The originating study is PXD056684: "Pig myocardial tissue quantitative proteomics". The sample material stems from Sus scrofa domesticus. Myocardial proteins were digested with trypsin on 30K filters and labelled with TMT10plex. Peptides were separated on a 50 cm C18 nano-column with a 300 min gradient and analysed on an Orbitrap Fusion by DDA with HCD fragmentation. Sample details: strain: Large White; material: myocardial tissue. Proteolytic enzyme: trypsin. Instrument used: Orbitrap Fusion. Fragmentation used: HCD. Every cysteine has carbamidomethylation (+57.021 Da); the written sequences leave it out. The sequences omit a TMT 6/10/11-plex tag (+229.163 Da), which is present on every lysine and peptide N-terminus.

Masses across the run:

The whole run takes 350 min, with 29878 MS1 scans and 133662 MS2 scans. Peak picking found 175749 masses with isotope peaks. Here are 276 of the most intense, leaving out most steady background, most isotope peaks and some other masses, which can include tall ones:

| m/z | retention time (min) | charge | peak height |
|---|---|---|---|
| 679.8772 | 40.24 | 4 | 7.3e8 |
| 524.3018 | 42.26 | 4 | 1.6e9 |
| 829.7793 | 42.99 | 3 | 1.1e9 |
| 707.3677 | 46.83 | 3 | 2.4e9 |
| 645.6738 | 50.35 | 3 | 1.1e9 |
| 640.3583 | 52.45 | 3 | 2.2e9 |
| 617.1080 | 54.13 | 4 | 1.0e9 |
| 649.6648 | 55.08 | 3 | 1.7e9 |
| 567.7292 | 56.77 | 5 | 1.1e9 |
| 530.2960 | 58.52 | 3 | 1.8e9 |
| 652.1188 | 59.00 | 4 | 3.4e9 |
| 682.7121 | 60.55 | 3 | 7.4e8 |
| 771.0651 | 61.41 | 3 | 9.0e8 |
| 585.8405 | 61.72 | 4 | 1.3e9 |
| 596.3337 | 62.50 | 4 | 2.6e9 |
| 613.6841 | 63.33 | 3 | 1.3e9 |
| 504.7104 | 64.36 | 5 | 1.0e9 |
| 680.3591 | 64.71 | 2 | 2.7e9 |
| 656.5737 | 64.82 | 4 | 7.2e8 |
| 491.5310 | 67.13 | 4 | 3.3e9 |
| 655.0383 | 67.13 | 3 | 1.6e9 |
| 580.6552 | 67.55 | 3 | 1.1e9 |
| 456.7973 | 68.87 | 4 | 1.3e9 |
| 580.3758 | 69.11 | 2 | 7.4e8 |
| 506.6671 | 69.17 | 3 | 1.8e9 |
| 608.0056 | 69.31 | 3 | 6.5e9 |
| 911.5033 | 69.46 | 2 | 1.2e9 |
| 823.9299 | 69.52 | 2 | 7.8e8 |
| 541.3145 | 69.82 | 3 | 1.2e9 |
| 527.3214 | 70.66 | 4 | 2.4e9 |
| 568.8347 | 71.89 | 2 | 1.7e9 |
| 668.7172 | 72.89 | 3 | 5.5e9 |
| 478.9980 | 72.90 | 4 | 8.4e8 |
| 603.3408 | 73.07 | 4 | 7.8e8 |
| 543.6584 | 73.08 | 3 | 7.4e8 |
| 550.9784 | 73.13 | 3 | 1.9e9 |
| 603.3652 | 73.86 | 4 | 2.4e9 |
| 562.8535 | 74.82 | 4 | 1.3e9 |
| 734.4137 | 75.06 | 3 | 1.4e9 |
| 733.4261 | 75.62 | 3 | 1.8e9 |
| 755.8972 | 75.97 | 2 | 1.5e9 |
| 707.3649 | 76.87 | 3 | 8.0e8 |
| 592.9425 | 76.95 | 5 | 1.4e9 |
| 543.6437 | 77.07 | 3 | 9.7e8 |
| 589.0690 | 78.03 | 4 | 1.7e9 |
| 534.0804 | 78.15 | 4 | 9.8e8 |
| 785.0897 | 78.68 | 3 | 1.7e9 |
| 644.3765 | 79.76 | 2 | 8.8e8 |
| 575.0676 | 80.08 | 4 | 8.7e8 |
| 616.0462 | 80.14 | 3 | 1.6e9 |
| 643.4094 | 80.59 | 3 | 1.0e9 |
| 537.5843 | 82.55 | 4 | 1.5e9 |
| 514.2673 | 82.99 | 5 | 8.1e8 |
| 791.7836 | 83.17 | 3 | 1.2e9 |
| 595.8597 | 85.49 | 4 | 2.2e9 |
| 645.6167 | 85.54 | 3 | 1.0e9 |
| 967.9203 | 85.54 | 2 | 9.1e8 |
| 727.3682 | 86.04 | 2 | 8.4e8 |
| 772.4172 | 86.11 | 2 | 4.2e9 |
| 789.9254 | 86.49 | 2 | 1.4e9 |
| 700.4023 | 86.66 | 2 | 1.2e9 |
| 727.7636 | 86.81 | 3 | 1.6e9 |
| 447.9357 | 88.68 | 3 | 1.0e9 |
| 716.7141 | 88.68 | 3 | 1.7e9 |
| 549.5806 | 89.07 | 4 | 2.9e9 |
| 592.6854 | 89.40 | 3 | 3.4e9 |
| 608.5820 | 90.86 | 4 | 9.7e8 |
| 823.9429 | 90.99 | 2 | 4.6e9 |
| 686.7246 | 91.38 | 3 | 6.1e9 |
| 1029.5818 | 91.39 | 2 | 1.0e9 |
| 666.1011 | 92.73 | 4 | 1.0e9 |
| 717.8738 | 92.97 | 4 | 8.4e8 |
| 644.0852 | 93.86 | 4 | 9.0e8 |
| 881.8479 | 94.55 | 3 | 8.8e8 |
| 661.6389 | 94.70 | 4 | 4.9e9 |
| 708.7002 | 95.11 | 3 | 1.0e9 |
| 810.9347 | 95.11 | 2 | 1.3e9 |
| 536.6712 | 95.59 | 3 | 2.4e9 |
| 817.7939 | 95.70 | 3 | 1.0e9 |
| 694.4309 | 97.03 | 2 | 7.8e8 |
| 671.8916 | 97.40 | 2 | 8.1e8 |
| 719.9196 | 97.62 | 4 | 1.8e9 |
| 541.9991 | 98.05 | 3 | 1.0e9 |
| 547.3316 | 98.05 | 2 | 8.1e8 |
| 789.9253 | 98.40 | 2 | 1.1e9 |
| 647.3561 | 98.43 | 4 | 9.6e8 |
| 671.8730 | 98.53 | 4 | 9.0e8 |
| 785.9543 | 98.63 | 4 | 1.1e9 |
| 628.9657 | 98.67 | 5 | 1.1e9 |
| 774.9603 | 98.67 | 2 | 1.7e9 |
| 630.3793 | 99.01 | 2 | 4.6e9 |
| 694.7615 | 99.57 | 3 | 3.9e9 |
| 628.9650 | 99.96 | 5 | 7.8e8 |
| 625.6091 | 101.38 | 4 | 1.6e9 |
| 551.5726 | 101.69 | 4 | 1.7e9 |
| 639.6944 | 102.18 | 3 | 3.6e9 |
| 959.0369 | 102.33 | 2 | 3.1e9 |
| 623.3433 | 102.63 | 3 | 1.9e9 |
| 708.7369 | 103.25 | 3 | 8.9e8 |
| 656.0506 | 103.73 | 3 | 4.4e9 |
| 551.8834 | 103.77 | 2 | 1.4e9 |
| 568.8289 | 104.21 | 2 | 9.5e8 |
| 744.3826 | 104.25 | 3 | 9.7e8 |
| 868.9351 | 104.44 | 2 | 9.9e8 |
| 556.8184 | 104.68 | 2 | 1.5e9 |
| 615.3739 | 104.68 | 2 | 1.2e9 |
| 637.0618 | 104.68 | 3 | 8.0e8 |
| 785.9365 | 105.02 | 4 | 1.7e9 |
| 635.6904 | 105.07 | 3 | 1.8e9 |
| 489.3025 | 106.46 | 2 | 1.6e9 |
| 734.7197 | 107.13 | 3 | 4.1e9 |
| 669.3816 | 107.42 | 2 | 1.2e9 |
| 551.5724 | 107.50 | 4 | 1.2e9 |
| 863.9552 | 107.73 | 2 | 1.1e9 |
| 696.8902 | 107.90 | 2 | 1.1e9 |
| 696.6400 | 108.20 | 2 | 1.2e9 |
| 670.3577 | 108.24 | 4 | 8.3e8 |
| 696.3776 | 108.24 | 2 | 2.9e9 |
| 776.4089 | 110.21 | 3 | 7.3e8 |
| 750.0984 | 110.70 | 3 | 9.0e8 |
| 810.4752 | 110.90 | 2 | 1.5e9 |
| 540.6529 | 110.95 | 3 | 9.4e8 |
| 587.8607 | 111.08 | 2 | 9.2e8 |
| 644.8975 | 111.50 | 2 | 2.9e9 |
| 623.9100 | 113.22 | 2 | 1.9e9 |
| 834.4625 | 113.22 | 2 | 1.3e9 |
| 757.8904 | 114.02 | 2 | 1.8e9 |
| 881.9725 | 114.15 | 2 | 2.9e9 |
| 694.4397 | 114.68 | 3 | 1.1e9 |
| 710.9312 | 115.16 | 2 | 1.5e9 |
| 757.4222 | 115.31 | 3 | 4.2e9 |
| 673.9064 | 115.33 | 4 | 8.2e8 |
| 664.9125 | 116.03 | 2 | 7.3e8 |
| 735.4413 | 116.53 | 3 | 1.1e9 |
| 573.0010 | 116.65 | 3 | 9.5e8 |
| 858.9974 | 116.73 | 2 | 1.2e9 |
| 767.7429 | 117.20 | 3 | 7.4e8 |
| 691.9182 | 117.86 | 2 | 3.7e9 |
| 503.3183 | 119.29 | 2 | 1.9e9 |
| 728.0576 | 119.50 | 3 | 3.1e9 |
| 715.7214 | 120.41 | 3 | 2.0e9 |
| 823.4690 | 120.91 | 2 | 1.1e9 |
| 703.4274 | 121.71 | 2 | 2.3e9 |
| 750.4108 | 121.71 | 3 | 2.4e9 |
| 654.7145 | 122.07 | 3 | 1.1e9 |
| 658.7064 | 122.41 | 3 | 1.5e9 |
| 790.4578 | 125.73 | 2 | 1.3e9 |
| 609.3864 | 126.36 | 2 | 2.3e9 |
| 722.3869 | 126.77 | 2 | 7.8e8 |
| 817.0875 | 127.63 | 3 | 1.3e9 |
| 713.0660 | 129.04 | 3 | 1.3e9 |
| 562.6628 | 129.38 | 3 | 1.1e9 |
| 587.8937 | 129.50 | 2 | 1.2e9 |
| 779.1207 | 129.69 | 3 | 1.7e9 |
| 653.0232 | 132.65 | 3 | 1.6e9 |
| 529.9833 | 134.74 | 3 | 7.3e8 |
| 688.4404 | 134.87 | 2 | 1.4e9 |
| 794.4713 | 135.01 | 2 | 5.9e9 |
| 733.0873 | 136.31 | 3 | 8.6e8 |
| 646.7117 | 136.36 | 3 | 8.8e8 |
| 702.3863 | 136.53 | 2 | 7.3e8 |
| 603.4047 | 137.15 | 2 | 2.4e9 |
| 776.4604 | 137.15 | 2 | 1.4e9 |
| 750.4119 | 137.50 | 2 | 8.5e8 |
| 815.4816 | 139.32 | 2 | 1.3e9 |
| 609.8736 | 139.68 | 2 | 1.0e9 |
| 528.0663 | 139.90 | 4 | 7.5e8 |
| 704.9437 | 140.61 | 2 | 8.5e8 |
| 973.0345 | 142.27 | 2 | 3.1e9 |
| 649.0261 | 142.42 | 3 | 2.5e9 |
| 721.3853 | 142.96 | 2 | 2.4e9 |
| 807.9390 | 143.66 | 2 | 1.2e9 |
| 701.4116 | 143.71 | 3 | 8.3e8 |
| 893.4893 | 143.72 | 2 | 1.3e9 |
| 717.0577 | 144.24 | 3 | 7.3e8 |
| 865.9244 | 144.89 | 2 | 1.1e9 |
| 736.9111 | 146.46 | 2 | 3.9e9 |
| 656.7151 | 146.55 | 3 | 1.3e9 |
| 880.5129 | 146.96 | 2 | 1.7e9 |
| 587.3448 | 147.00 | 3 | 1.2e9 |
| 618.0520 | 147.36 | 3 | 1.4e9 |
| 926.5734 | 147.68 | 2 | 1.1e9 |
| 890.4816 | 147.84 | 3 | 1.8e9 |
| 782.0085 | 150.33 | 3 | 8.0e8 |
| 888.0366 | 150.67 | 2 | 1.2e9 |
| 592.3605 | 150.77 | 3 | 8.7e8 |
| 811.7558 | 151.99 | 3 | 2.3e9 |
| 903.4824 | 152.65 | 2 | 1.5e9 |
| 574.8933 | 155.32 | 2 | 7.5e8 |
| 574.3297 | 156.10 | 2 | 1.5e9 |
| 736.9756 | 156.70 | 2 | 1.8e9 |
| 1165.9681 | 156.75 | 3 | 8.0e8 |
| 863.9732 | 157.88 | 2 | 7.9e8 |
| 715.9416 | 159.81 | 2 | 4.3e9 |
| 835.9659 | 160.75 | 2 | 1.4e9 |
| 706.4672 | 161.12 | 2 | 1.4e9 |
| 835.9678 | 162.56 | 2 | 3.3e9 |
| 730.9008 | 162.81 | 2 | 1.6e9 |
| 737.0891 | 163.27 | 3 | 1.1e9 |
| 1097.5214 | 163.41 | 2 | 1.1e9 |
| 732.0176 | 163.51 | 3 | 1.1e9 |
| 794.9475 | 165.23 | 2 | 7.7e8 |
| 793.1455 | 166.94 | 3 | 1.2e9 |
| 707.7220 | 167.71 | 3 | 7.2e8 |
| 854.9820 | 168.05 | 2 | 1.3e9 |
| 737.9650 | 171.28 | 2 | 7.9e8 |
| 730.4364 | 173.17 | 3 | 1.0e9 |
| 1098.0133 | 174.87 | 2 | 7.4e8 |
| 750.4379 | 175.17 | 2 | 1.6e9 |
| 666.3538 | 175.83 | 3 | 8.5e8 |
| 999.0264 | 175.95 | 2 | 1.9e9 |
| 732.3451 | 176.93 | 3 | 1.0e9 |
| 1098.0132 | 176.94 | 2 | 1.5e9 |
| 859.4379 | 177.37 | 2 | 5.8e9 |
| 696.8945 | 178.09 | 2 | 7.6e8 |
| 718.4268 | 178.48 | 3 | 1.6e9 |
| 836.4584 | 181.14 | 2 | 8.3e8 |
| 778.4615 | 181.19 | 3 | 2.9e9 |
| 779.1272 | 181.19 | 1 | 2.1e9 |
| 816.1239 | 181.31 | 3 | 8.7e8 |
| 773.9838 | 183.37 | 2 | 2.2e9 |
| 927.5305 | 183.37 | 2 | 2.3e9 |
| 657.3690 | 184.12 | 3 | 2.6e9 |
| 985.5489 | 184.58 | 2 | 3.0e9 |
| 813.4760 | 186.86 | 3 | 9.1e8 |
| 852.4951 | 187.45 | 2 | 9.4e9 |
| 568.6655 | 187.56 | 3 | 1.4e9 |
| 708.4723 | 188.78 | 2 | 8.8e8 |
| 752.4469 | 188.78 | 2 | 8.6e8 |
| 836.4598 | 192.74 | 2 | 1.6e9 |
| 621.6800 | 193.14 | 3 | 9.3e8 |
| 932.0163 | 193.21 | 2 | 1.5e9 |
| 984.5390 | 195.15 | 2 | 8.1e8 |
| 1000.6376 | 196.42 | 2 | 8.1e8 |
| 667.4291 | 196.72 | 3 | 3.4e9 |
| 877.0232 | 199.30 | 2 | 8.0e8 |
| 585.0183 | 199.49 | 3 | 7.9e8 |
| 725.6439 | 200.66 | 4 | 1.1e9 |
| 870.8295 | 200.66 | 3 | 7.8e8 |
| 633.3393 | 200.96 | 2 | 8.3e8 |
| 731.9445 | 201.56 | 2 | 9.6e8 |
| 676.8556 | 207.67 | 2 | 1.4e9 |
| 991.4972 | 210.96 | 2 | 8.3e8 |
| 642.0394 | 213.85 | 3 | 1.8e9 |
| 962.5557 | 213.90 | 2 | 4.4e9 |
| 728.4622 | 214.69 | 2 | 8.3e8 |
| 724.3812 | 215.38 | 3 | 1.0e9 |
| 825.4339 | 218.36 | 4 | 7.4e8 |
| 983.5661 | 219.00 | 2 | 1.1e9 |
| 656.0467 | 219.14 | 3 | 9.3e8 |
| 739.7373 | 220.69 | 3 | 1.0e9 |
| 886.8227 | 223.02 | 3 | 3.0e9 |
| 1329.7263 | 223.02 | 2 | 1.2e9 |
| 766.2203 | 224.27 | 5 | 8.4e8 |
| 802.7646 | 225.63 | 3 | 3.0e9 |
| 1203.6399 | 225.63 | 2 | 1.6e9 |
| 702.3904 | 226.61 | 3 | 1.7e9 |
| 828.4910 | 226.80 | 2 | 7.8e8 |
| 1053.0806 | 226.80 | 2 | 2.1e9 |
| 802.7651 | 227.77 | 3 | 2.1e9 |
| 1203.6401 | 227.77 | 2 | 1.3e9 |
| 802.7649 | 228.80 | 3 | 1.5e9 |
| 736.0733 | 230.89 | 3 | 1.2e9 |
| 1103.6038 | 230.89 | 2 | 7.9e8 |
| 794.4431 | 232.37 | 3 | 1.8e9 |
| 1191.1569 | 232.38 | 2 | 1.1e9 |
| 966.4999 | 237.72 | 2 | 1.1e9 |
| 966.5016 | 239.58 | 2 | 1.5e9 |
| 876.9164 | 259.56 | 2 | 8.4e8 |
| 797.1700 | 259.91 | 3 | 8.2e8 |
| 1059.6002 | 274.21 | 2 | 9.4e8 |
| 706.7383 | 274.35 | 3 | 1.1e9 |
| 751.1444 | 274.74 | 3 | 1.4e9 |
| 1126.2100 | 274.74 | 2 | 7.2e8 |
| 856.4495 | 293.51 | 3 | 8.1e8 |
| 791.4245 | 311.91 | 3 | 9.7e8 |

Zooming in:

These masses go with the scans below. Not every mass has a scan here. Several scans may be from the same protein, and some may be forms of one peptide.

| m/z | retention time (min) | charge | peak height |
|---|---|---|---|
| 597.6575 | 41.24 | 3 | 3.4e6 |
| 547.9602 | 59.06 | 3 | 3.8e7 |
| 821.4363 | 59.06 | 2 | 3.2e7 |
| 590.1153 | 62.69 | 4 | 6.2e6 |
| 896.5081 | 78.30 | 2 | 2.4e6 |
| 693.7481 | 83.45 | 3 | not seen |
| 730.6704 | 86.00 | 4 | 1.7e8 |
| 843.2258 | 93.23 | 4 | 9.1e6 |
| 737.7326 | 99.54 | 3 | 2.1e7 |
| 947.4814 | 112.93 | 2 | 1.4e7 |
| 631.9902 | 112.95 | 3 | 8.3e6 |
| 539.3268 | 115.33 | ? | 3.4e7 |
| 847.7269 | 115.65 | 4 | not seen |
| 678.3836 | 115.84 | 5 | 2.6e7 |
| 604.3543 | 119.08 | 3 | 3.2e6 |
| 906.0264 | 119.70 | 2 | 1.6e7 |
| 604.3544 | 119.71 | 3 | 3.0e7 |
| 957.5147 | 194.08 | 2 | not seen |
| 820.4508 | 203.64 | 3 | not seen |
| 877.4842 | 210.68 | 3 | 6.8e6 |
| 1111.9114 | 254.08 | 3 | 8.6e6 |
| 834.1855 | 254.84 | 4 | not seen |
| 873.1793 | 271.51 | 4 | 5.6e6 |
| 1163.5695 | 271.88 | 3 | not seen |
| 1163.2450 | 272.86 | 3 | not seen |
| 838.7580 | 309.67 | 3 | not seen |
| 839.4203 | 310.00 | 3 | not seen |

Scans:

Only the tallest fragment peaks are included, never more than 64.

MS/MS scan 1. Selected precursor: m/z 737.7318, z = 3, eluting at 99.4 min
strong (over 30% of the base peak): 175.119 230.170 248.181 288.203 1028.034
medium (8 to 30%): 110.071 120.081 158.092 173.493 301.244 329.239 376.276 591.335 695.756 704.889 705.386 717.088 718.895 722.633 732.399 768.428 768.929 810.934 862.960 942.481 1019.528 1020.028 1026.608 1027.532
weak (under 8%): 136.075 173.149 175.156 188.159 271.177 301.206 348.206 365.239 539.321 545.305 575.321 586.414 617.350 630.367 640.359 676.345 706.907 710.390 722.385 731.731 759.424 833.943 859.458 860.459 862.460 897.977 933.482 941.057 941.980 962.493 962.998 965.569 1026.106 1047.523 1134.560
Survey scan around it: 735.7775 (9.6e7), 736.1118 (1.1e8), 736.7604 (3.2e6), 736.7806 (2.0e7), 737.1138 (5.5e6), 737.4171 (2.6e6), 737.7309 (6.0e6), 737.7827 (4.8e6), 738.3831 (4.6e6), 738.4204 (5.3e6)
Sequence: VFDKESNGTVMGAELR 0.99
Source protein: Myosin light chain 4 (MYL4, F1RRT2)
Interpreted peaks: 175.119 = y1, 288.203 = y2, 545.305 = y5, 676.345 = y6, 933.482 = y9, 1047.523 = y10, 1134.560 = y11, 810.934 = y13 2+, 941.980 = y15 2+, 329.239 = b1, 591.335 = b3, 539.321 = b5 2+, 718.895 = b9 2+, 768.428 = b10 2+, 833.943 = b11 2+, 862.460 = b12 2+, 897.977 = b13 2+, 962.493 = b14 2+, 158.092 = y1-NH3, 271.177 = y2-NH3, 759.424 = b10-H2O 2+, 301.244 = a1, 731.731 = precursor-H2O 3+, 120.081 = imm. F, 230.170 = intact tag, 768.929 = b10 2+ isotope, 862.960 = b12 2+ isotope, 942.481 = y15 2+ isotope, 962.998 = b14 2+ isotope

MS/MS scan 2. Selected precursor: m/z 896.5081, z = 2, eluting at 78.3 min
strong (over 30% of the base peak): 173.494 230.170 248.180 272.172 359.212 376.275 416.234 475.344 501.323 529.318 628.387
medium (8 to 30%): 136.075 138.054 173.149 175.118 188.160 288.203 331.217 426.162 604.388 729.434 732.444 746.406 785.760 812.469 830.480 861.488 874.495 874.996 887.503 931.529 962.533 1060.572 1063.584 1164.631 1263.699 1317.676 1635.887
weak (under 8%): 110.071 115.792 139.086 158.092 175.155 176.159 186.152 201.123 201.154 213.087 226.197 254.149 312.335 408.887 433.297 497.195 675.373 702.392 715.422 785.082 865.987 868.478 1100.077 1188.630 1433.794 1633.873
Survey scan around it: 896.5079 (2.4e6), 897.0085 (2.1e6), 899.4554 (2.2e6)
Sequence: EGIVTTTEQEVK 0.99
Source protein: Heat shock protein 75 kDa, mitochondrial (A0A4X1VUS4)
Interpreted peaks: 376.275 = y1, 475.344 = y2, 604.388 = y3, 732.444 = y4, 861.488 = y5, 962.533 = y6, 1063.584 = y7, 1164.631 = y8, 1263.699 = y9, 1433.794 = y11, 359.212 = b1, 416.234 = b2, 529.318 = b3, 628.387 = b4, 729.434 = b5, 830.480 = b6, 931.529 = b7, 1060.572 = b8, 1188.630 = b9, 1317.676 = b10, 715.422 = y4-NH3, 812.469 = b6-H2O, 331.217 = a1, 501.323 = a3, 887.503 = precursor-H2O 2+, 201.123 = int(VT), 230.170 = intact tag

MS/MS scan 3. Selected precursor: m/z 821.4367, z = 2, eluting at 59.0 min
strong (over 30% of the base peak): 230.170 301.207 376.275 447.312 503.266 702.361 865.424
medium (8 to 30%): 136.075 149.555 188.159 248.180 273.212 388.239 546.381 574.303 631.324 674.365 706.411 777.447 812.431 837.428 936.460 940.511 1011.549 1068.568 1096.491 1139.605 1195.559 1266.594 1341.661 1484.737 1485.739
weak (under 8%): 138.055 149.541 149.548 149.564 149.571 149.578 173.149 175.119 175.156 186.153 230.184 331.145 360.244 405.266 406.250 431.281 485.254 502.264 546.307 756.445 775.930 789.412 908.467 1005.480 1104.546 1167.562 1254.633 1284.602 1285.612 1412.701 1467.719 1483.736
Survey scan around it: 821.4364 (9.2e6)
Sequence: ASDAGAYACVAK 0.99
Source protein: Myotilin (MYOT, A0A8D1LJR6)
Interpreted peaks: 376.275 = y1, 447.312 = y2, 546.381 = y3, 706.411 = y4, 777.447 = y5, 940.511 = y6, 1011.549 = y7, 1068.568 = y8, 1139.605 = y9, 1254.633 = y10, 1341.661 = y11, 301.207 = b1, 388.239 = b2, 503.266 = b3, 574.303 = b4, 631.324 = b5, 702.361 = b6, 865.424 = b7, 936.460 = b8, 1096.491 = b9, 1195.559 = b10, 1266.594 = b11, 485.254 = b3-H2O, 273.212 = a1, 360.244 = a2, 546.307 = a4, 674.365 = a6, 837.428 = a7, 908.467 = a8, 1167.562 = a10, 812.431 = precursor-H2O 2+, 331.145 = int(ACV), 136.075 = imm. Y, 230.170 = intact tag

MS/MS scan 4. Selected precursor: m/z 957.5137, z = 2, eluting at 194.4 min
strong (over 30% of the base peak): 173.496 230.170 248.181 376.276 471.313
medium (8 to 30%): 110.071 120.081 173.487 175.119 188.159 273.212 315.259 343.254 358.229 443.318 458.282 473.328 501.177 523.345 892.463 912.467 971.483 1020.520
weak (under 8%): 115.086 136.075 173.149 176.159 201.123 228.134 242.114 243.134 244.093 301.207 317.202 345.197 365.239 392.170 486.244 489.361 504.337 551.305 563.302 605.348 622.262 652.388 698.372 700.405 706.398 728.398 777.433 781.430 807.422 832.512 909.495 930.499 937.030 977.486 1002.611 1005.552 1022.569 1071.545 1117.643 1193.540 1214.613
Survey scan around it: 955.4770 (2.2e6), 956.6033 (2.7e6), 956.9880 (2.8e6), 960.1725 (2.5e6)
Sequence: IDFTADQIEEFK 0.99
Source protein: Myosin light chain 4 (MYL4, F1RRT2)
Interpreted peaks: 376.276 = y1, 523.345 = y2, 652.388 = y3, 781.430 = y4, 1022.569 = y6, 343.254 = b1, 458.282 = b2, 605.348 = b3, 706.398 = b4, 777.433 = b5, 892.463 = b6, 1020.520 = b7, 1005.552 = y6-NH3, 315.259 = a1, 120.081 = imm. F, 230.170 = intact tag

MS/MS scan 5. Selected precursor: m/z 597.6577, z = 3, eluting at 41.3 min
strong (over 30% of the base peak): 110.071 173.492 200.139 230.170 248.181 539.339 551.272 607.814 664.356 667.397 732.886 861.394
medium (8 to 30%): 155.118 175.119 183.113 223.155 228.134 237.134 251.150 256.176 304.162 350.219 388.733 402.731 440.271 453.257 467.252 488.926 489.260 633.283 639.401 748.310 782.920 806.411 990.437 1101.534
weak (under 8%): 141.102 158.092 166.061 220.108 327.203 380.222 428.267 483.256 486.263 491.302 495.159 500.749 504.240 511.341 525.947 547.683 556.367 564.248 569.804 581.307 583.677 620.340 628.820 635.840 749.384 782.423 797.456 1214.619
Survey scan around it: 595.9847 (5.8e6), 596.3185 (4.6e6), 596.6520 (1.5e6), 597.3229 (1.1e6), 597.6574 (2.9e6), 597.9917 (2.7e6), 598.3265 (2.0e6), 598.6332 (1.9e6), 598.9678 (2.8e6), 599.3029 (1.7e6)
Sequence: none found

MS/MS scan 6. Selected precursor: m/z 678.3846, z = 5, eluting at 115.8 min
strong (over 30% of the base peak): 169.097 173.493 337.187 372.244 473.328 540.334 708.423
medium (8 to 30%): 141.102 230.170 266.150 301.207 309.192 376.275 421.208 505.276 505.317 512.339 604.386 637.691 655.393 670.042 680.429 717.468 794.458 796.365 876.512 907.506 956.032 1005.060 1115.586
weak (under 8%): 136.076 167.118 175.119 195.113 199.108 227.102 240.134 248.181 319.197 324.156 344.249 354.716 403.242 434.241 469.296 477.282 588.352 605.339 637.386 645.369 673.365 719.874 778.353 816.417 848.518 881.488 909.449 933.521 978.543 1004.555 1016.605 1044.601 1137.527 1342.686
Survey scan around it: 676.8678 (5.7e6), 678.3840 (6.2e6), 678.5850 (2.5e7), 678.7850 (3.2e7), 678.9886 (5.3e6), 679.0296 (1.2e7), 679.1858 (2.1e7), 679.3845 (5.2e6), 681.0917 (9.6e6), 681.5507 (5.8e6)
Sequence: AAPAPAPAPAPAPAPPPEPAKEPTFDPK 0.99
Source protein: Myosin light chain 4 (MYL4, F1RRT2)
Interpreted peaks: 376.275 = y1, 473.328 = y2, 588.352 = y3, 933.521 = y6, 794.458 = y10 2+, 907.506 = y12 2+, 605.339 = y12 3+, 956.032 = y13 2+, 637.691 = y13 3+, 1004.555 = y14 2+, 670.042 = y14 3+, 301.207 = b1, 372.244 = b2, 469.296 = b3, 540.334 = b4, 637.386 = b5, 708.423 = b6, 876.512 = b8, 1044.601 = b10, 344.249 = a2, 512.339 = a4, 680.429 = a6, 848.518 = a8, 1016.605 = a10, 141.102 = int(AP-CO), 167.118 = int(PP-CO), 169.097 = int(AP), 195.113 = int(PP), 199.108 = int(PT), 227.102 = int(PE), 240.134 = int(APA), 266.150 = int(PAP), 324.156 = int(PPE), 337.187 = int(APAP), 421.208 = int(PPPE), 434.241 = int(PAPAP), 505.276 = int(PAPAPA), 655.393 = int(EPAK), 881.488 = int(PEPAKE), 230.170 = intact tag, 1005.060 = y14 2+ isotope

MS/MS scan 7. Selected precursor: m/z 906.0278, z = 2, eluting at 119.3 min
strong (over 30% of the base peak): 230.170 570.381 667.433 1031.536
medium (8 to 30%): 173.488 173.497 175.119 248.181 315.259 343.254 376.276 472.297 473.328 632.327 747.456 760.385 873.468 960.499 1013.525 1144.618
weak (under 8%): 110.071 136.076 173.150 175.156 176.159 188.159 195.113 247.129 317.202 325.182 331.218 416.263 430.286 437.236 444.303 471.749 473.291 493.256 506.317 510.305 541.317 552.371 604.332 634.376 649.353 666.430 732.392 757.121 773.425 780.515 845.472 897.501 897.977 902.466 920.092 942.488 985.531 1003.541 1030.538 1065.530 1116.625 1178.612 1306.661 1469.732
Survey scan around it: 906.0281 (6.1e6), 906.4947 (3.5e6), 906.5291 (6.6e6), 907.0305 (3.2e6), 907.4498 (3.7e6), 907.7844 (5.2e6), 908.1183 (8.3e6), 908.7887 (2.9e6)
Sequence: LECQISAIPPPK 0.99
Source protein: Myotilin (MYOT, A0A8D1LJR6)
Interpreted peaks: 376.276 = y1, 473.328 = y2, 570.381 = y3, 667.433 = y4, 780.515 = y5, 343.254 = b1, 472.297 = b2, 632.327 = b3, 760.385 = b4, 873.468 = b5, 960.499 = b6, 1031.536 = b7, 1144.618 = b8, 552.371 = y3-H2O, 942.488 = b6-H2O, 1013.525 = b7-H2O, 315.259 = a1, 444.303 = a2, 604.332 = a3, 732.392 = a4, 845.472 = a5, 1003.541 = a7, 1116.625 = a8, 195.113 = int(PP), 230.170 = intact tag

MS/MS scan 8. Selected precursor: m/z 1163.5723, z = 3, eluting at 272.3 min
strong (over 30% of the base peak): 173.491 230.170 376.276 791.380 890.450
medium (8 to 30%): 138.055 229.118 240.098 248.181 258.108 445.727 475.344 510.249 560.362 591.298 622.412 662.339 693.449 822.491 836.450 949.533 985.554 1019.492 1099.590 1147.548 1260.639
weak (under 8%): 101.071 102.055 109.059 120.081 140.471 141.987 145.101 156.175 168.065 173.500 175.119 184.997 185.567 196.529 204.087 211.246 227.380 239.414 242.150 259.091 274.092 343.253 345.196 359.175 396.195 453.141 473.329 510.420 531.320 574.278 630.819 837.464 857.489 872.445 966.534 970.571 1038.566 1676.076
Sequence: MTEAEVEQLLAGQEDANGCINYEAFVK with an M+1 precursor 0.50 / MTEAEVEQLLAGQEDAN(+0.98)GCINYEAFVK 0.45
Either deamidation, or the instrument picked a heavier isotope.
Source protein: Myosin light chain 4 (MYL4, F1RRT2)
Interpreted peaks, assuming the first: 376.276 = y1, 475.344 = y2, 622.412 = y3, 693.449 = y4, 822.491 = y5, 985.554 = y6, 1099.590 = y7, 591.298 = b3, 662.339 = b4, 791.380 = b5, 890.450 = b6, 1019.492 = b7, 1147.548 = b8, 1260.639 = b9, 872.445 = b6-H2O, 229.118 = int(EV), 240.098 = int(EQ-H2O), 242.150 = int(QL), 258.108 = int(EQ), 101.071 = imm. Q, 102.055 = imm. E, 120.081 = imm. F, 230.170 = intact tag

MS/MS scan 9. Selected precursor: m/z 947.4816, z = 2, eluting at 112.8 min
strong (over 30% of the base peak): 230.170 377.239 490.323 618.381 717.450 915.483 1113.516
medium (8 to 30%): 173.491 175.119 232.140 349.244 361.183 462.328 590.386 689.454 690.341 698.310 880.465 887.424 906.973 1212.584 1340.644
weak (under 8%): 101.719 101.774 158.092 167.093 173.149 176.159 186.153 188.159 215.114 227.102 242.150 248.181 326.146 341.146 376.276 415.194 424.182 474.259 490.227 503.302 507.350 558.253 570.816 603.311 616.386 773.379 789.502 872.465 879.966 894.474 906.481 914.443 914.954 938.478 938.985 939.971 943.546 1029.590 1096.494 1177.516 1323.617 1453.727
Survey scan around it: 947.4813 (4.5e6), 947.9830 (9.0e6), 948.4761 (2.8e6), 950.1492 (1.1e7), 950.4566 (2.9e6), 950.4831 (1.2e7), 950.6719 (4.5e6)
Sequence: FIQVPENM(+15.99)SIEEGR 0.99
Source protein: Myotilin (MYOT, A0A8D1LJR6)
Interpreted peaks: 175.119 = y1, 232.140 = y2, 361.183 = y3, 490.227 = y4, 603.311 = y5, 690.341 = y6, 1177.516 = y10, 377.239 = b1, 490.323 = b2, 618.381 = b3, 717.450 = b4, 943.546 = b6, 158.092 = y1-NH3, 215.114 = y2-NH3, 773.379 = y7-CH4SO, 887.424 = y8-CH4SO, 1113.516 = y10-CH4SO, 1212.584 = y11-CH4SO, 1340.644 = y12-CH4SO, 1453.727 = y13-CH4SO, 349.244 = a1, 462.328 = a2, 590.386 = a3, 689.454 = a4, 915.483 = precursor-CH4SO 2+, 938.478 = precursor-H2O 2+, 227.102 = int(PE), 242.150 = int(IQ), 341.146 = int(PEN), 230.170 = intact tag, 938.985 = precursor-H2O 2+ isotope

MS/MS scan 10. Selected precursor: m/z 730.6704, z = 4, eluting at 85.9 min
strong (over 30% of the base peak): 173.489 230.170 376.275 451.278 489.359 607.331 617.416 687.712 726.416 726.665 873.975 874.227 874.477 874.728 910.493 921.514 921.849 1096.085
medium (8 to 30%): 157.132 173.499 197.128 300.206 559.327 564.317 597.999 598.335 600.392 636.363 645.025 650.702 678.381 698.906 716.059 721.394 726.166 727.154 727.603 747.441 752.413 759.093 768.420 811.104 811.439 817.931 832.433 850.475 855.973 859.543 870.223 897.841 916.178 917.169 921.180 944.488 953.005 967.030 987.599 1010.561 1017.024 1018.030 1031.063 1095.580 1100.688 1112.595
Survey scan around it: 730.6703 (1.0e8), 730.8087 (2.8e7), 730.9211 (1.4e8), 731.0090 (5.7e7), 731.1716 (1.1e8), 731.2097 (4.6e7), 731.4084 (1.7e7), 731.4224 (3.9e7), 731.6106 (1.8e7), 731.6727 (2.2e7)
Sequence: unknown

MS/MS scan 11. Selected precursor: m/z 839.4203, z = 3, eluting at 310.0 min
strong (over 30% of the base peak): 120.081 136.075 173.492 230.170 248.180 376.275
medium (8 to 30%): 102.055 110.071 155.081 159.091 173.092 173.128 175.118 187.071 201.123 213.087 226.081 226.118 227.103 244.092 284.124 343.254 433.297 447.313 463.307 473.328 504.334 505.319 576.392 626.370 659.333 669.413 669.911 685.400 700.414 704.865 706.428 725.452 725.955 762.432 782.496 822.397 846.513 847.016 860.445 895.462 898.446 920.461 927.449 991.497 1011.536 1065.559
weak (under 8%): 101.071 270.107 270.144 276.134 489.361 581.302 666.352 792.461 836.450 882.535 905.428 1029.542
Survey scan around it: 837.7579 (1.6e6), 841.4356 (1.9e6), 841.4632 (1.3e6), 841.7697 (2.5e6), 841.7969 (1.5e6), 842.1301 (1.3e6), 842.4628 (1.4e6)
Sequence: DAGWYTVSAVNEAGVITCNTR with an M+3 precursor 0.70
Source protein: Myotilin (MYOT, A0A8D1LJR6), if the peptide is right
Interpreted peaks: 175.118 = y1, 920.461 = y8, 991.497 = y9, 659.333 = b4, 822.397 = b5, 905.428 = b6-H2O, 102.055 = imm. E, 136.075 = imm. Y, 159.091 = imm. W, 230.170 = intact tag

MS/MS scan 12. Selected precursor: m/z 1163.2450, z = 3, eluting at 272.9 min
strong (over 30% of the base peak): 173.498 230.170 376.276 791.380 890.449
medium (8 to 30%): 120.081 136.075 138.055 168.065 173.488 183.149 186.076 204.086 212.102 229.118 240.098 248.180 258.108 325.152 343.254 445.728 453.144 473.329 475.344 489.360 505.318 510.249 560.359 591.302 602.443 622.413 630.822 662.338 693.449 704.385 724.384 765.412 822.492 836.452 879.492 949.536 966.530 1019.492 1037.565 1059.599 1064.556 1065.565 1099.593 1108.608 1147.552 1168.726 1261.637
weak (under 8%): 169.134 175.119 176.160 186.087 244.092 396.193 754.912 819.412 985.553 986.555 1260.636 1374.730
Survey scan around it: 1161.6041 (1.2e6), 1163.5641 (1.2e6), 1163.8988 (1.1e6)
Sequence: MTEAEVEQLLAGQEDANGCINYEAFVK 0.99
Source protein: Myosin light chain 4 (MYL4, F1RRT2)
Interpreted peaks: 376.276 = y1, 475.344 = y2, 622.413 = y3, 693.449 = y4, 822.492 = y5, 985.553 = y6, 1099.593 = y7, 591.302 = b3, 662.338 = b4, 791.380 = b5, 890.449 = b6, 1019.492 = b7, 1147.552 = b8, 1260.636 = b9, 120.081 = imm. F, 136.075 = imm. Y, 230.170 = intact tag, 986.555 = y6 isotope, 1261.637 = b9 isotope

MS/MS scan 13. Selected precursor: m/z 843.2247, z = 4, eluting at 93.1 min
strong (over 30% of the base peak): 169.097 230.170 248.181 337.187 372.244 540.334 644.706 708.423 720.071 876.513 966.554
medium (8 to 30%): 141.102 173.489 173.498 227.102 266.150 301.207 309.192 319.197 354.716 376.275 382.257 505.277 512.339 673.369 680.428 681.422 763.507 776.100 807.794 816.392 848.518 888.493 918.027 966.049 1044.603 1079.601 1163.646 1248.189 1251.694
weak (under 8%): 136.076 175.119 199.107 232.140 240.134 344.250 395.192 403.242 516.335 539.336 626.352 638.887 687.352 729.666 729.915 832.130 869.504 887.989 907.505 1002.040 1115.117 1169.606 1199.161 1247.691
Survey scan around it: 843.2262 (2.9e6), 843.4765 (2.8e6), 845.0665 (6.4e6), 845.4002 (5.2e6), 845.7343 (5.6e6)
Sequence: AAPAPAPAPAPAPAPPPEPAKEPTFD(-18.01)PK 0.10 / AAPAPAPAPAPAPAPPPEPAKE(-18.01)PTFDPK 0.10 / AAPAPAPAPAPAPAPPPE(-18.01)PAKEPTFDPK 0.10
The fragments leave the site open.
Source protein: Myosin light chain 4 (MYL4, F1RRT2), if the peptide is right
Interpreted peaks, assuming the first: 376.275 = y1, 1079.601 = y16 2+, 720.071 = y16 3+, 1115.117 = y17 2+, 1163.646 = y18 2+, 776.100 = y18 3+, 1199.161 = y19 2+, 1247.691 = y20 2+, 832.130 = y20 3+, 301.207 = b1, 372.244 = b2, 540.334 = b4, 708.423 = b6, 876.513 = b8, 1044.603 = b10, 344.250 = a2, 512.339 = a4, 680.428 = a6, 848.518 = a8, 240.134 = int(APA), 266.150 = int(PAP), 337.187 = int(APAP), 395.192 = int(PEPA), 505.277 = int(PAPAPA), 230.170 = intact tag, 1248.189 = y20 2+ isotope

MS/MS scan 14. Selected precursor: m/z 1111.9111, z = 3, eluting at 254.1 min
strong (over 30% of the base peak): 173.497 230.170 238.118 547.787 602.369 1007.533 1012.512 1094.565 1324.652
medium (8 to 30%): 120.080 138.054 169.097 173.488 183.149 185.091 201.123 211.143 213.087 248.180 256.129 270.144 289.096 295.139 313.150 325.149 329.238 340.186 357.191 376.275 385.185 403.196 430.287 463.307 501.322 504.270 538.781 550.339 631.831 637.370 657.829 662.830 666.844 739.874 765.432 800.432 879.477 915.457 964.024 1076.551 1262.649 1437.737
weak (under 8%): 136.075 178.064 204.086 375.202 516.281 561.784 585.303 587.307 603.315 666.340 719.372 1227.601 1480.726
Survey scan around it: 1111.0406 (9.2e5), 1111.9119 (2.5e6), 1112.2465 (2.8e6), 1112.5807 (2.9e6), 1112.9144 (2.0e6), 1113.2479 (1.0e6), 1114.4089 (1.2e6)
Sequence: VTATYNQSPASFLSSILPSQPDYSSSK 0.99
Source protein: Myotilin (MYOT, A0A8D1LJR6)
Interpreted peaks: 376.275 = y1, 463.307 = y2, 550.339 = y3, 637.370 = y4, 800.432 = y5, 915.457 = y6, 1012.512 = y7, 1227.601 = y9, 1324.652 = y10, 662.830 = y10 2+, 1437.737 = y11, 719.372 = y11 2+, 329.238 = b1, 430.287 = b2, 501.322 = b3, 602.369 = b4, 765.432 = b5, 879.477 = b6, 1007.533 = b7, 1094.565 = b8, 1262.649 = b10, 561.784 = y8-H2O 2+, 1076.551 = b8-H2O, 169.097 = int(PA), 183.149 = int(LP-CO), 185.091 = int(SP), 201.123 = int(LS), 211.143 = int(LP), 213.087 = int(PD), 238.118 = int(SPA-H2O), 256.129 = int(SPA), 295.139 = int(QSP-H2O), 313.150 = int(QSP), 403.196 = int(PASF), 516.281 = int(PASFL), 603.315 = int(PASFLS), 120.080 = imm. F, 136.075 = imm. Y, 230.170 = intact tag

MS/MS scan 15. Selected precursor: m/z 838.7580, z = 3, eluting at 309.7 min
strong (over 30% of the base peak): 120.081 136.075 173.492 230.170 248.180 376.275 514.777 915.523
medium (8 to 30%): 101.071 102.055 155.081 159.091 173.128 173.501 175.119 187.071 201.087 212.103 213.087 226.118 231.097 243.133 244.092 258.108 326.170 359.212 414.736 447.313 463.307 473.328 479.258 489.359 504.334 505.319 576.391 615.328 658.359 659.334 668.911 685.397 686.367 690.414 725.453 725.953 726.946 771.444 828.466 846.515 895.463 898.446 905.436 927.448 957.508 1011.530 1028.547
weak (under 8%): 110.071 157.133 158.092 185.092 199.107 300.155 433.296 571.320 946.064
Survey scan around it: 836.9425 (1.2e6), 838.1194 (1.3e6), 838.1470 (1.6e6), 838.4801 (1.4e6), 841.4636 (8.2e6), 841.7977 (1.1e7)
Sequence: DAGWYTVSAVNEAGVITCNTR with an M+1 precursor 0.50 / TDTLQEVQLTVQRDGECHR 0.15
More than one sequence is compatible with the scan.
Source protein: Myotilin (MYOT, A0A8D1LJR6), if the peptide is right
Interpreted peaks, assuming the first: 175.119 = y1, 659.334 = b4, 158.092 = y1-NH3, 905.436 = b6-H2O, 102.055 = imm. E, 136.075 = imm. Y, 159.091 = imm. W, 230.170 = intact tag

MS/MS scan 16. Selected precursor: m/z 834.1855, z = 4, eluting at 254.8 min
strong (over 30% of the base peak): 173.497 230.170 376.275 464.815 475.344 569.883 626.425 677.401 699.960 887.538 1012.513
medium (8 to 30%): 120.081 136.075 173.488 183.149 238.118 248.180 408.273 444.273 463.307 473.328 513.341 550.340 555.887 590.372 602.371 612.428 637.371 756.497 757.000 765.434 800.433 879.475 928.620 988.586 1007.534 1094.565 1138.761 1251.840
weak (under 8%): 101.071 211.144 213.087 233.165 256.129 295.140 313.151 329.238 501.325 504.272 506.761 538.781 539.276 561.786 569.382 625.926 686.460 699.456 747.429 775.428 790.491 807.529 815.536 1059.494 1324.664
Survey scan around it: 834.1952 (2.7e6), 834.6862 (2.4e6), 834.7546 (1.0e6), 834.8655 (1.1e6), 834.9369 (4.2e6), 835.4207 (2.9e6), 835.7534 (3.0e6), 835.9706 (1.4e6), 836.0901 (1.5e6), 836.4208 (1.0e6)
Same neutral mass as scan 14, at another charge. Shared peaks include that scan's b8, y1, y2, y3, y4, y5, y7 and y10.
Sequence: VTATYNQSPASFLSSILPSQPDYSSSK 0.99
Source protein: Myotilin (MYOT, A0A8D1LJR6)
Interpreted peaks: 376.275 = y1, 463.307 = y2, 550.340 = y3, 637.371 = y4, 800.433 = y5, 1012.513 = y7, 506.761 = y7 2+, 1324.664 = y10, 329.238 = b1, 501.325 = b3, 602.371 = b4, 765.434 = b5, 879.475 = b6, 1007.534 = b7, 1094.565 = b8, 561.786 = y8-H2O 2+, 747.429 = b5-H2O, 473.328 = a3, 238.118 = int(SPA-H2O), 256.129 = int(SPA), 295.140 = int(QSP-H2O), 313.151 = int(QSP), 101.071 = imm. Q, 120.081 = imm. F, 136.075 = imm. Y, 230.170 = intact tag

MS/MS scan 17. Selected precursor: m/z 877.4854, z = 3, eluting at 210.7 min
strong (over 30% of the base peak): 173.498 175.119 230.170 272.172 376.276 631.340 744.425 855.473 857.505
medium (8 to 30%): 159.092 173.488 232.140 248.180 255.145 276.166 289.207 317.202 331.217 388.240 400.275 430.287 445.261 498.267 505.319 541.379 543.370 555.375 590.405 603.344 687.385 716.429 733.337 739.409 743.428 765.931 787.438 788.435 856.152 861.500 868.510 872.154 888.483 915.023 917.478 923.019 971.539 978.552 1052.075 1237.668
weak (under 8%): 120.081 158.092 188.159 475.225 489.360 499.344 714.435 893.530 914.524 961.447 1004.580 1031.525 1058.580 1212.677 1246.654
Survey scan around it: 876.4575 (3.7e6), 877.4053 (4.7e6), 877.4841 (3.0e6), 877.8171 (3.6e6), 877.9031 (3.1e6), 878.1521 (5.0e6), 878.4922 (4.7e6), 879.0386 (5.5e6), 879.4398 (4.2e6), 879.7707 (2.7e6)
Sequence: SQEGRPM(+15.99)Q(+0.98)VIGALIGKQEGR with an M+1 precursor 0.30 / SQEGRPM(+15.99)QVIGALIGKQ(+0.98)EGR with an M+1 precursor 0.25
Source protein: COP9 signalosome complex subunit 6 (COPS6, A7TX81), if the peptide is right
Interpreted peaks, assuming the first: 175.119 = y1, 232.140 = y2, 317.202 = b1, 445.261 = b2, 158.092 = y1-NH3, 289.207 = a1, 230.170 = intact tag

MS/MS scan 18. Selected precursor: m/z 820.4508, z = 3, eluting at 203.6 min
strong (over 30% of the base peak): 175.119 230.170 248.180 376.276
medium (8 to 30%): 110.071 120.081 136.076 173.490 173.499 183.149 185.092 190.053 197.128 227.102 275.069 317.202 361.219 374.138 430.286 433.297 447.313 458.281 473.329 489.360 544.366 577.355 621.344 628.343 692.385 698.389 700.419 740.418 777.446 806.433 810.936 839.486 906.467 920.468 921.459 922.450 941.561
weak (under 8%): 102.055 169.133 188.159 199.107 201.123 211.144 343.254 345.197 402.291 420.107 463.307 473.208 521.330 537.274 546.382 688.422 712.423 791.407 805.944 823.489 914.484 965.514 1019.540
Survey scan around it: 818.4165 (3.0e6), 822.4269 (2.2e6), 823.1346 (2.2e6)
Sequence: SIFYVPEMKPSVFDVSR 0.99
Source protein: Heat shock protein 75 kDa, mitochondrial (A0A4X1VUS4)
Interpreted peaks: 175.119 = y1, 361.219 = y3, 906.467 = y8, 810.936 = y12 2+, 317.202 = b1, 430.286 = b2, 577.355 = b3, 740.418 = b4, 839.486 = b5, 777.446 = b9 2+, 791.407 = y7-H2O, 402.291 = a2, 712.423 = a4, 102.055 = imm. E, 120.081 = imm. F, 136.076 = imm. Y, 230.170 = intact tag

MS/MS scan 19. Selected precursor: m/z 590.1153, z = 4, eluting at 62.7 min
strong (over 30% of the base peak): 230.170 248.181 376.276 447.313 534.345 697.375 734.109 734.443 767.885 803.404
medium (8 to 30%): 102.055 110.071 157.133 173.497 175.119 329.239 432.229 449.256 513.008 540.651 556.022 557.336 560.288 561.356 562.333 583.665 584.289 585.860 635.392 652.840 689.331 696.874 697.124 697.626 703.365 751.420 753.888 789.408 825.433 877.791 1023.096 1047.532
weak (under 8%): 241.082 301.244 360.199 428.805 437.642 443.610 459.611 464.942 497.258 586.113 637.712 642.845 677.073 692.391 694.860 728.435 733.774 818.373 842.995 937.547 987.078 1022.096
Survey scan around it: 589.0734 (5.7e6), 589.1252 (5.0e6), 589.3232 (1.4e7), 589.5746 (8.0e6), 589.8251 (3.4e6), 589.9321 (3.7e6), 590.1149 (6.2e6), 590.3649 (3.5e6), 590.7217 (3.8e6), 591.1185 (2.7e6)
Sequence: VLGKPKPEEMNAK 0.99
Source protein: Myosin light chain 4 (MYL4, F1RRT2)
Interpreted peaks: 376.276 = y1, 447.313 = y2, 561.356 = y3, 692.391 = y4, 1047.532 = y7, 751.420 = y9 2+, 677.073 = y12 3+, 329.239 = b1, 428.805 = b4 2+, 437.642 = b6 3+, 513.008 = b8 3+, 556.022 = b9 3+, 637.712 = b11 3+, 301.244 = a1, 585.860 = precursor-NH3 4+, 102.055 = imm. E, 230.170 = intact tag, 586.113 = precursor-NH3 4+ isotope

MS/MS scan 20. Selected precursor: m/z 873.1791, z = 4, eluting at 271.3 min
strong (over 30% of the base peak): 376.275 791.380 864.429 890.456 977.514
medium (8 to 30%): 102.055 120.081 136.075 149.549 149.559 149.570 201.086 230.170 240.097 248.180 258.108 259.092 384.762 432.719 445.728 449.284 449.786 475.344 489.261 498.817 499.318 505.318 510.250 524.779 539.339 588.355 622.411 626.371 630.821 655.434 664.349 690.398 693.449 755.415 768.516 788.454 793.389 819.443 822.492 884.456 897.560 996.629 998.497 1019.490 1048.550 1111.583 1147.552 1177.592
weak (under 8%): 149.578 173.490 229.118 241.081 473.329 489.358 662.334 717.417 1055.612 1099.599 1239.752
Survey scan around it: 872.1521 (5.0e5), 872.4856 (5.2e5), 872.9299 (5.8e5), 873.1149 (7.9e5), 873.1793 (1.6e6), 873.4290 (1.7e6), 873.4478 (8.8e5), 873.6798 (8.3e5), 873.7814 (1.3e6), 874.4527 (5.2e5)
Sequence: MTEAEVEQLLAGQEDAN(+0.98)GCINYEAFVK with an M+1 precursor 0.85
Source protein: Myosin light chain 4 (MYL4, F1RRT2)
Interpreted peaks: 376.275 = y1, 475.344 = y2, 622.411 = y3, 693.449 = y4, 822.492 = y5, 1099.599 = y7, 662.334 = b4, 791.380 = b5, 890.456 = b6, 1019.490 = b7, 1147.552 = b8, 102.055 = imm. E, 120.081 = imm. F, 136.075 = imm. Y, 230.170 = intact tag

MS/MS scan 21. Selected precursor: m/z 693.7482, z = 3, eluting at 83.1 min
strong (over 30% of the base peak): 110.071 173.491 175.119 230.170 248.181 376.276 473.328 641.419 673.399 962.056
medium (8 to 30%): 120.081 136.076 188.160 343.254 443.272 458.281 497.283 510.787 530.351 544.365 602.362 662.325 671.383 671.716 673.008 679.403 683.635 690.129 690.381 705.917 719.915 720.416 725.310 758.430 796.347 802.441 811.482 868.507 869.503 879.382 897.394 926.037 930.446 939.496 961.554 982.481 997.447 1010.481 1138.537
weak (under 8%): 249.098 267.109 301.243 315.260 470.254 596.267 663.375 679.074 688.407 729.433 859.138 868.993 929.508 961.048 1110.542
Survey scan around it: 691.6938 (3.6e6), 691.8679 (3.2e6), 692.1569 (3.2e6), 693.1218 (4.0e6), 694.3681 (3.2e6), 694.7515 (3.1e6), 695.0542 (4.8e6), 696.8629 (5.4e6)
Sequence: LDVTARPNQTLPAPK 0.99
Source protein: Myotilin (MYOT, A0A8D1LJR6)
Interpreted peaks: 376.276 = y1, 473.328 = y2, 544.365 = y3, 641.419 = y4, 811.482 = y13 2+, 868.993 = y14 2+, 343.254 = b1, 458.281 = b2, 729.433 = b5, 443.272 = b6 2+, 663.375 = b10 2+, 719.915 = b11 2+, 868.507 = b6-NH3, 315.260 = a1, 230.170 = intact tag, 720.416 = b11 2+ isotope, 869.503 = b6-NH3 isotope

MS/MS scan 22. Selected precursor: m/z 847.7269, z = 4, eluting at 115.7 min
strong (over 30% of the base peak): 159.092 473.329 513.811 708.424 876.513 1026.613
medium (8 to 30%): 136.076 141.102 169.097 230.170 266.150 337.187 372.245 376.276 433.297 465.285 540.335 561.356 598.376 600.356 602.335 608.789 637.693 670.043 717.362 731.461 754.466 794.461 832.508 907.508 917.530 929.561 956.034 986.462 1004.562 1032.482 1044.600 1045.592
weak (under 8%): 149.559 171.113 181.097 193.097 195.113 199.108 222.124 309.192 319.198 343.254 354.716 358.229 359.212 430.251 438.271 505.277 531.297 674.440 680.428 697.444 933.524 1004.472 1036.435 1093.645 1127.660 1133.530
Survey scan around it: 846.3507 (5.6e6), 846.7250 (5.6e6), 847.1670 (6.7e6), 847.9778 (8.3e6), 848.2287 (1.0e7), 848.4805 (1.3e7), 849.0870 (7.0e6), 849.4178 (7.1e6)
The same neutral mass as scan 6, at another charge and at about the same time. Shared peaks include scan 6's y2, y6, y10 2+, y12 2+, y13 2+, y13 3+, y14 2+ and y14 3+.
Sequence: AAPAPAPAPAPAPAPPPEPAKEPTFDPK 0.90
Source protein: Myosin light chain 4 (MYL4, F1RRT2)
Interpreted peaks: 376.276 = y1, 473.329 = y2, 933.524 = y6, 794.461 = y10 2+, 907.508 = y12 2+, 956.034 = y13 2+, 637.693 = y13 3+, 1004.562 = y14 2+, 670.043 = y14 3+, 372.245 = b2, 540.335 = b4, 708.424 = b6, 876.513 = b8, 1044.600 = b10, 359.212 = y4-H2O 2+, 680.428 = a6, 266.150 = int(PAP), 337.187 = int(APAP), 505.277 = int(PAPAPA), 230.170 = intact tag

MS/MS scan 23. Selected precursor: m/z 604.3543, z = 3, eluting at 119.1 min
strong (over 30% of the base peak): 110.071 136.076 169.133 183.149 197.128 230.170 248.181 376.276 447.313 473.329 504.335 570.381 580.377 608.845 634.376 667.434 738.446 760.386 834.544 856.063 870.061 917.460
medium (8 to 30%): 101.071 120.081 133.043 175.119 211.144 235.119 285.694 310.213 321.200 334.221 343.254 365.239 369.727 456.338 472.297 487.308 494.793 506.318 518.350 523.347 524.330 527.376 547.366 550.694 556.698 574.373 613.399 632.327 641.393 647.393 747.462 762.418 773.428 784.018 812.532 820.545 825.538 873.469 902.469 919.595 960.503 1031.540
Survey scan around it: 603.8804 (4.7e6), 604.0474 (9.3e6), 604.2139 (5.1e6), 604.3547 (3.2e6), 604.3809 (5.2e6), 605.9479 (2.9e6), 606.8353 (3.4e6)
Same neutral mass as scan 7, in a different charge state and at about the same time. Recurring here: that scan's b4, b5, b6, b7, y1, y2, y3 and y4.
Sequence: LECQISAIPPPK 0.99
Source protein: Myotilin (MYOT, A0A8D1LJR6)
Interpreted peaks: 376.276 = y1, 473.329 = y2, 570.381 = y3, 285.694 = y3 2+, 667.434 = y4, 334.221 = y4 2+, 343.254 = b1, 472.297 = b2, 632.327 = b3, 760.386 = b4, 873.469 = b5, 960.503 = b6, 1031.540 = b7, 101.071 = imm. Q, 133.043 = imm. C(cam), 230.170 = intact tag

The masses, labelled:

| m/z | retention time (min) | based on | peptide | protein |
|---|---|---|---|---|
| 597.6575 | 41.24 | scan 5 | unlabelled | - |
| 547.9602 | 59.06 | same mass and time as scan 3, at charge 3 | ASDAGAYACVAK | MYOT |
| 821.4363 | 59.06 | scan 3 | ASDAGAYACVAK | MYOT |
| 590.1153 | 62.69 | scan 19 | VLGKPKPEEMNAK | MYL4 |
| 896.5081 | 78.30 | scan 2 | EGIVTTTEQEVK | Heat shock protein 75 kDa, mitochondrial (A0A4X1VUS4) |
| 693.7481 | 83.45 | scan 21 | LDVTARPNQTLPAPK | MYOT |
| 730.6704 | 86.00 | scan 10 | unlabelled | - |
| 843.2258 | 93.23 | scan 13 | AAPAPAPAPAPAPAPPPEPAKEPTFD(-18.01)PK (only a guess) | MYL4, if the peptide is right |
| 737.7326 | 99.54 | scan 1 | VFDKESNGTVMGAELR | MYL4 |
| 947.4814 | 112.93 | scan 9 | FIQVPENM(+15.99)SIEEGR | MYOT |
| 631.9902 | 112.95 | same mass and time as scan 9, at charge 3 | FIQVPENM(+15.99)SIEEGR | MYOT |
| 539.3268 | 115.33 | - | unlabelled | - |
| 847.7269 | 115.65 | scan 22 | AAPAPAPAPAPAPAPPPEPAKEPTFDPK | MYL4 |
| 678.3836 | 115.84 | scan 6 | AAPAPAPAPAPAPAPPPEPAKEPTFDPK | MYL4 |
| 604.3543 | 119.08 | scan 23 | LECQISAIPPPK | MYOT |
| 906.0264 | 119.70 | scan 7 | LECQISAIPPPK | MYOT |
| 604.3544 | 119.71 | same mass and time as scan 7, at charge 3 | LECQISAIPPPK | MYOT |
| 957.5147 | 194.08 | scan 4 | IDFTADQIEEFK | MYL4 |
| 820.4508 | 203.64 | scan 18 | SIFYVPEMKPSVFDVSR | Heat shock protein 75 kDa, mitochondrial (A0A4X1VUS4) |
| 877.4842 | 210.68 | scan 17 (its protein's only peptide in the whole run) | SQEGRPM(+15.99)Q(+0.98)VIGALIGKQEGR with an M+1 precursor (only a guess) | COPS6, if the peptide is right (rests on one peptide) |
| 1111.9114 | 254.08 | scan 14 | VTATYNQSPASFLSSILPSQPDYSSSK | MYOT |
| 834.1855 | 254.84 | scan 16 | VTATYNQSPASFLSSILPSQPDYSSSK | MYOT |
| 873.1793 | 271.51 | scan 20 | MTEAEVEQLLAGQEDAN(+0.98)GCINYEAFVK with an M+1 precursor | MYL4 |
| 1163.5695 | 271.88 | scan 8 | MTEAEVEQLLAGQEDANGCINYEAFVK with an M+1 precursor (uncertain) | MYL4 |
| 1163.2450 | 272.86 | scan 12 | MTEAEVEQLLAGQEDANGCINYEAFVK | MYL4 |
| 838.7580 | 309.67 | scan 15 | DAGWYTVSAVNEAGVITCNTR with an M+1 precursor (uncertain) | MYOT, if the peptide is right |
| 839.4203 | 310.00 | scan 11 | DAGWYTVSAVNEAGVITCNTR with an M+3 precursor (uncertain) | MYOT, if the peptide is right |

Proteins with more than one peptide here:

- Scans 1, 4, 6, 8, 12, 19, 20 and 22: 5 peptides of Myosin light chain 4 (MYL4, F1RRT2). These scans cover residues 15-42, 46-57, 97-109, 141-156 and 166-192 of its 197 residues. Scan 13 may belong here too.
- Scans 2 and 18: 2 peptides of Heat shock protein 75 kDa, mitochondrial (A0A4X1VUS4). These scans cover residues 339-355 and 448-459 of its 793 residues.
- Scans 3, 7, 9, 14, 16, 21 and 23: 5 peptides of Myotilin (MYOT, A0A8D1LJR6). These scans cover residues 222-248, 390-403, 453-464, 506-517 and 576-590 of its 636 residues. Scans 11 and 15 may belong here too.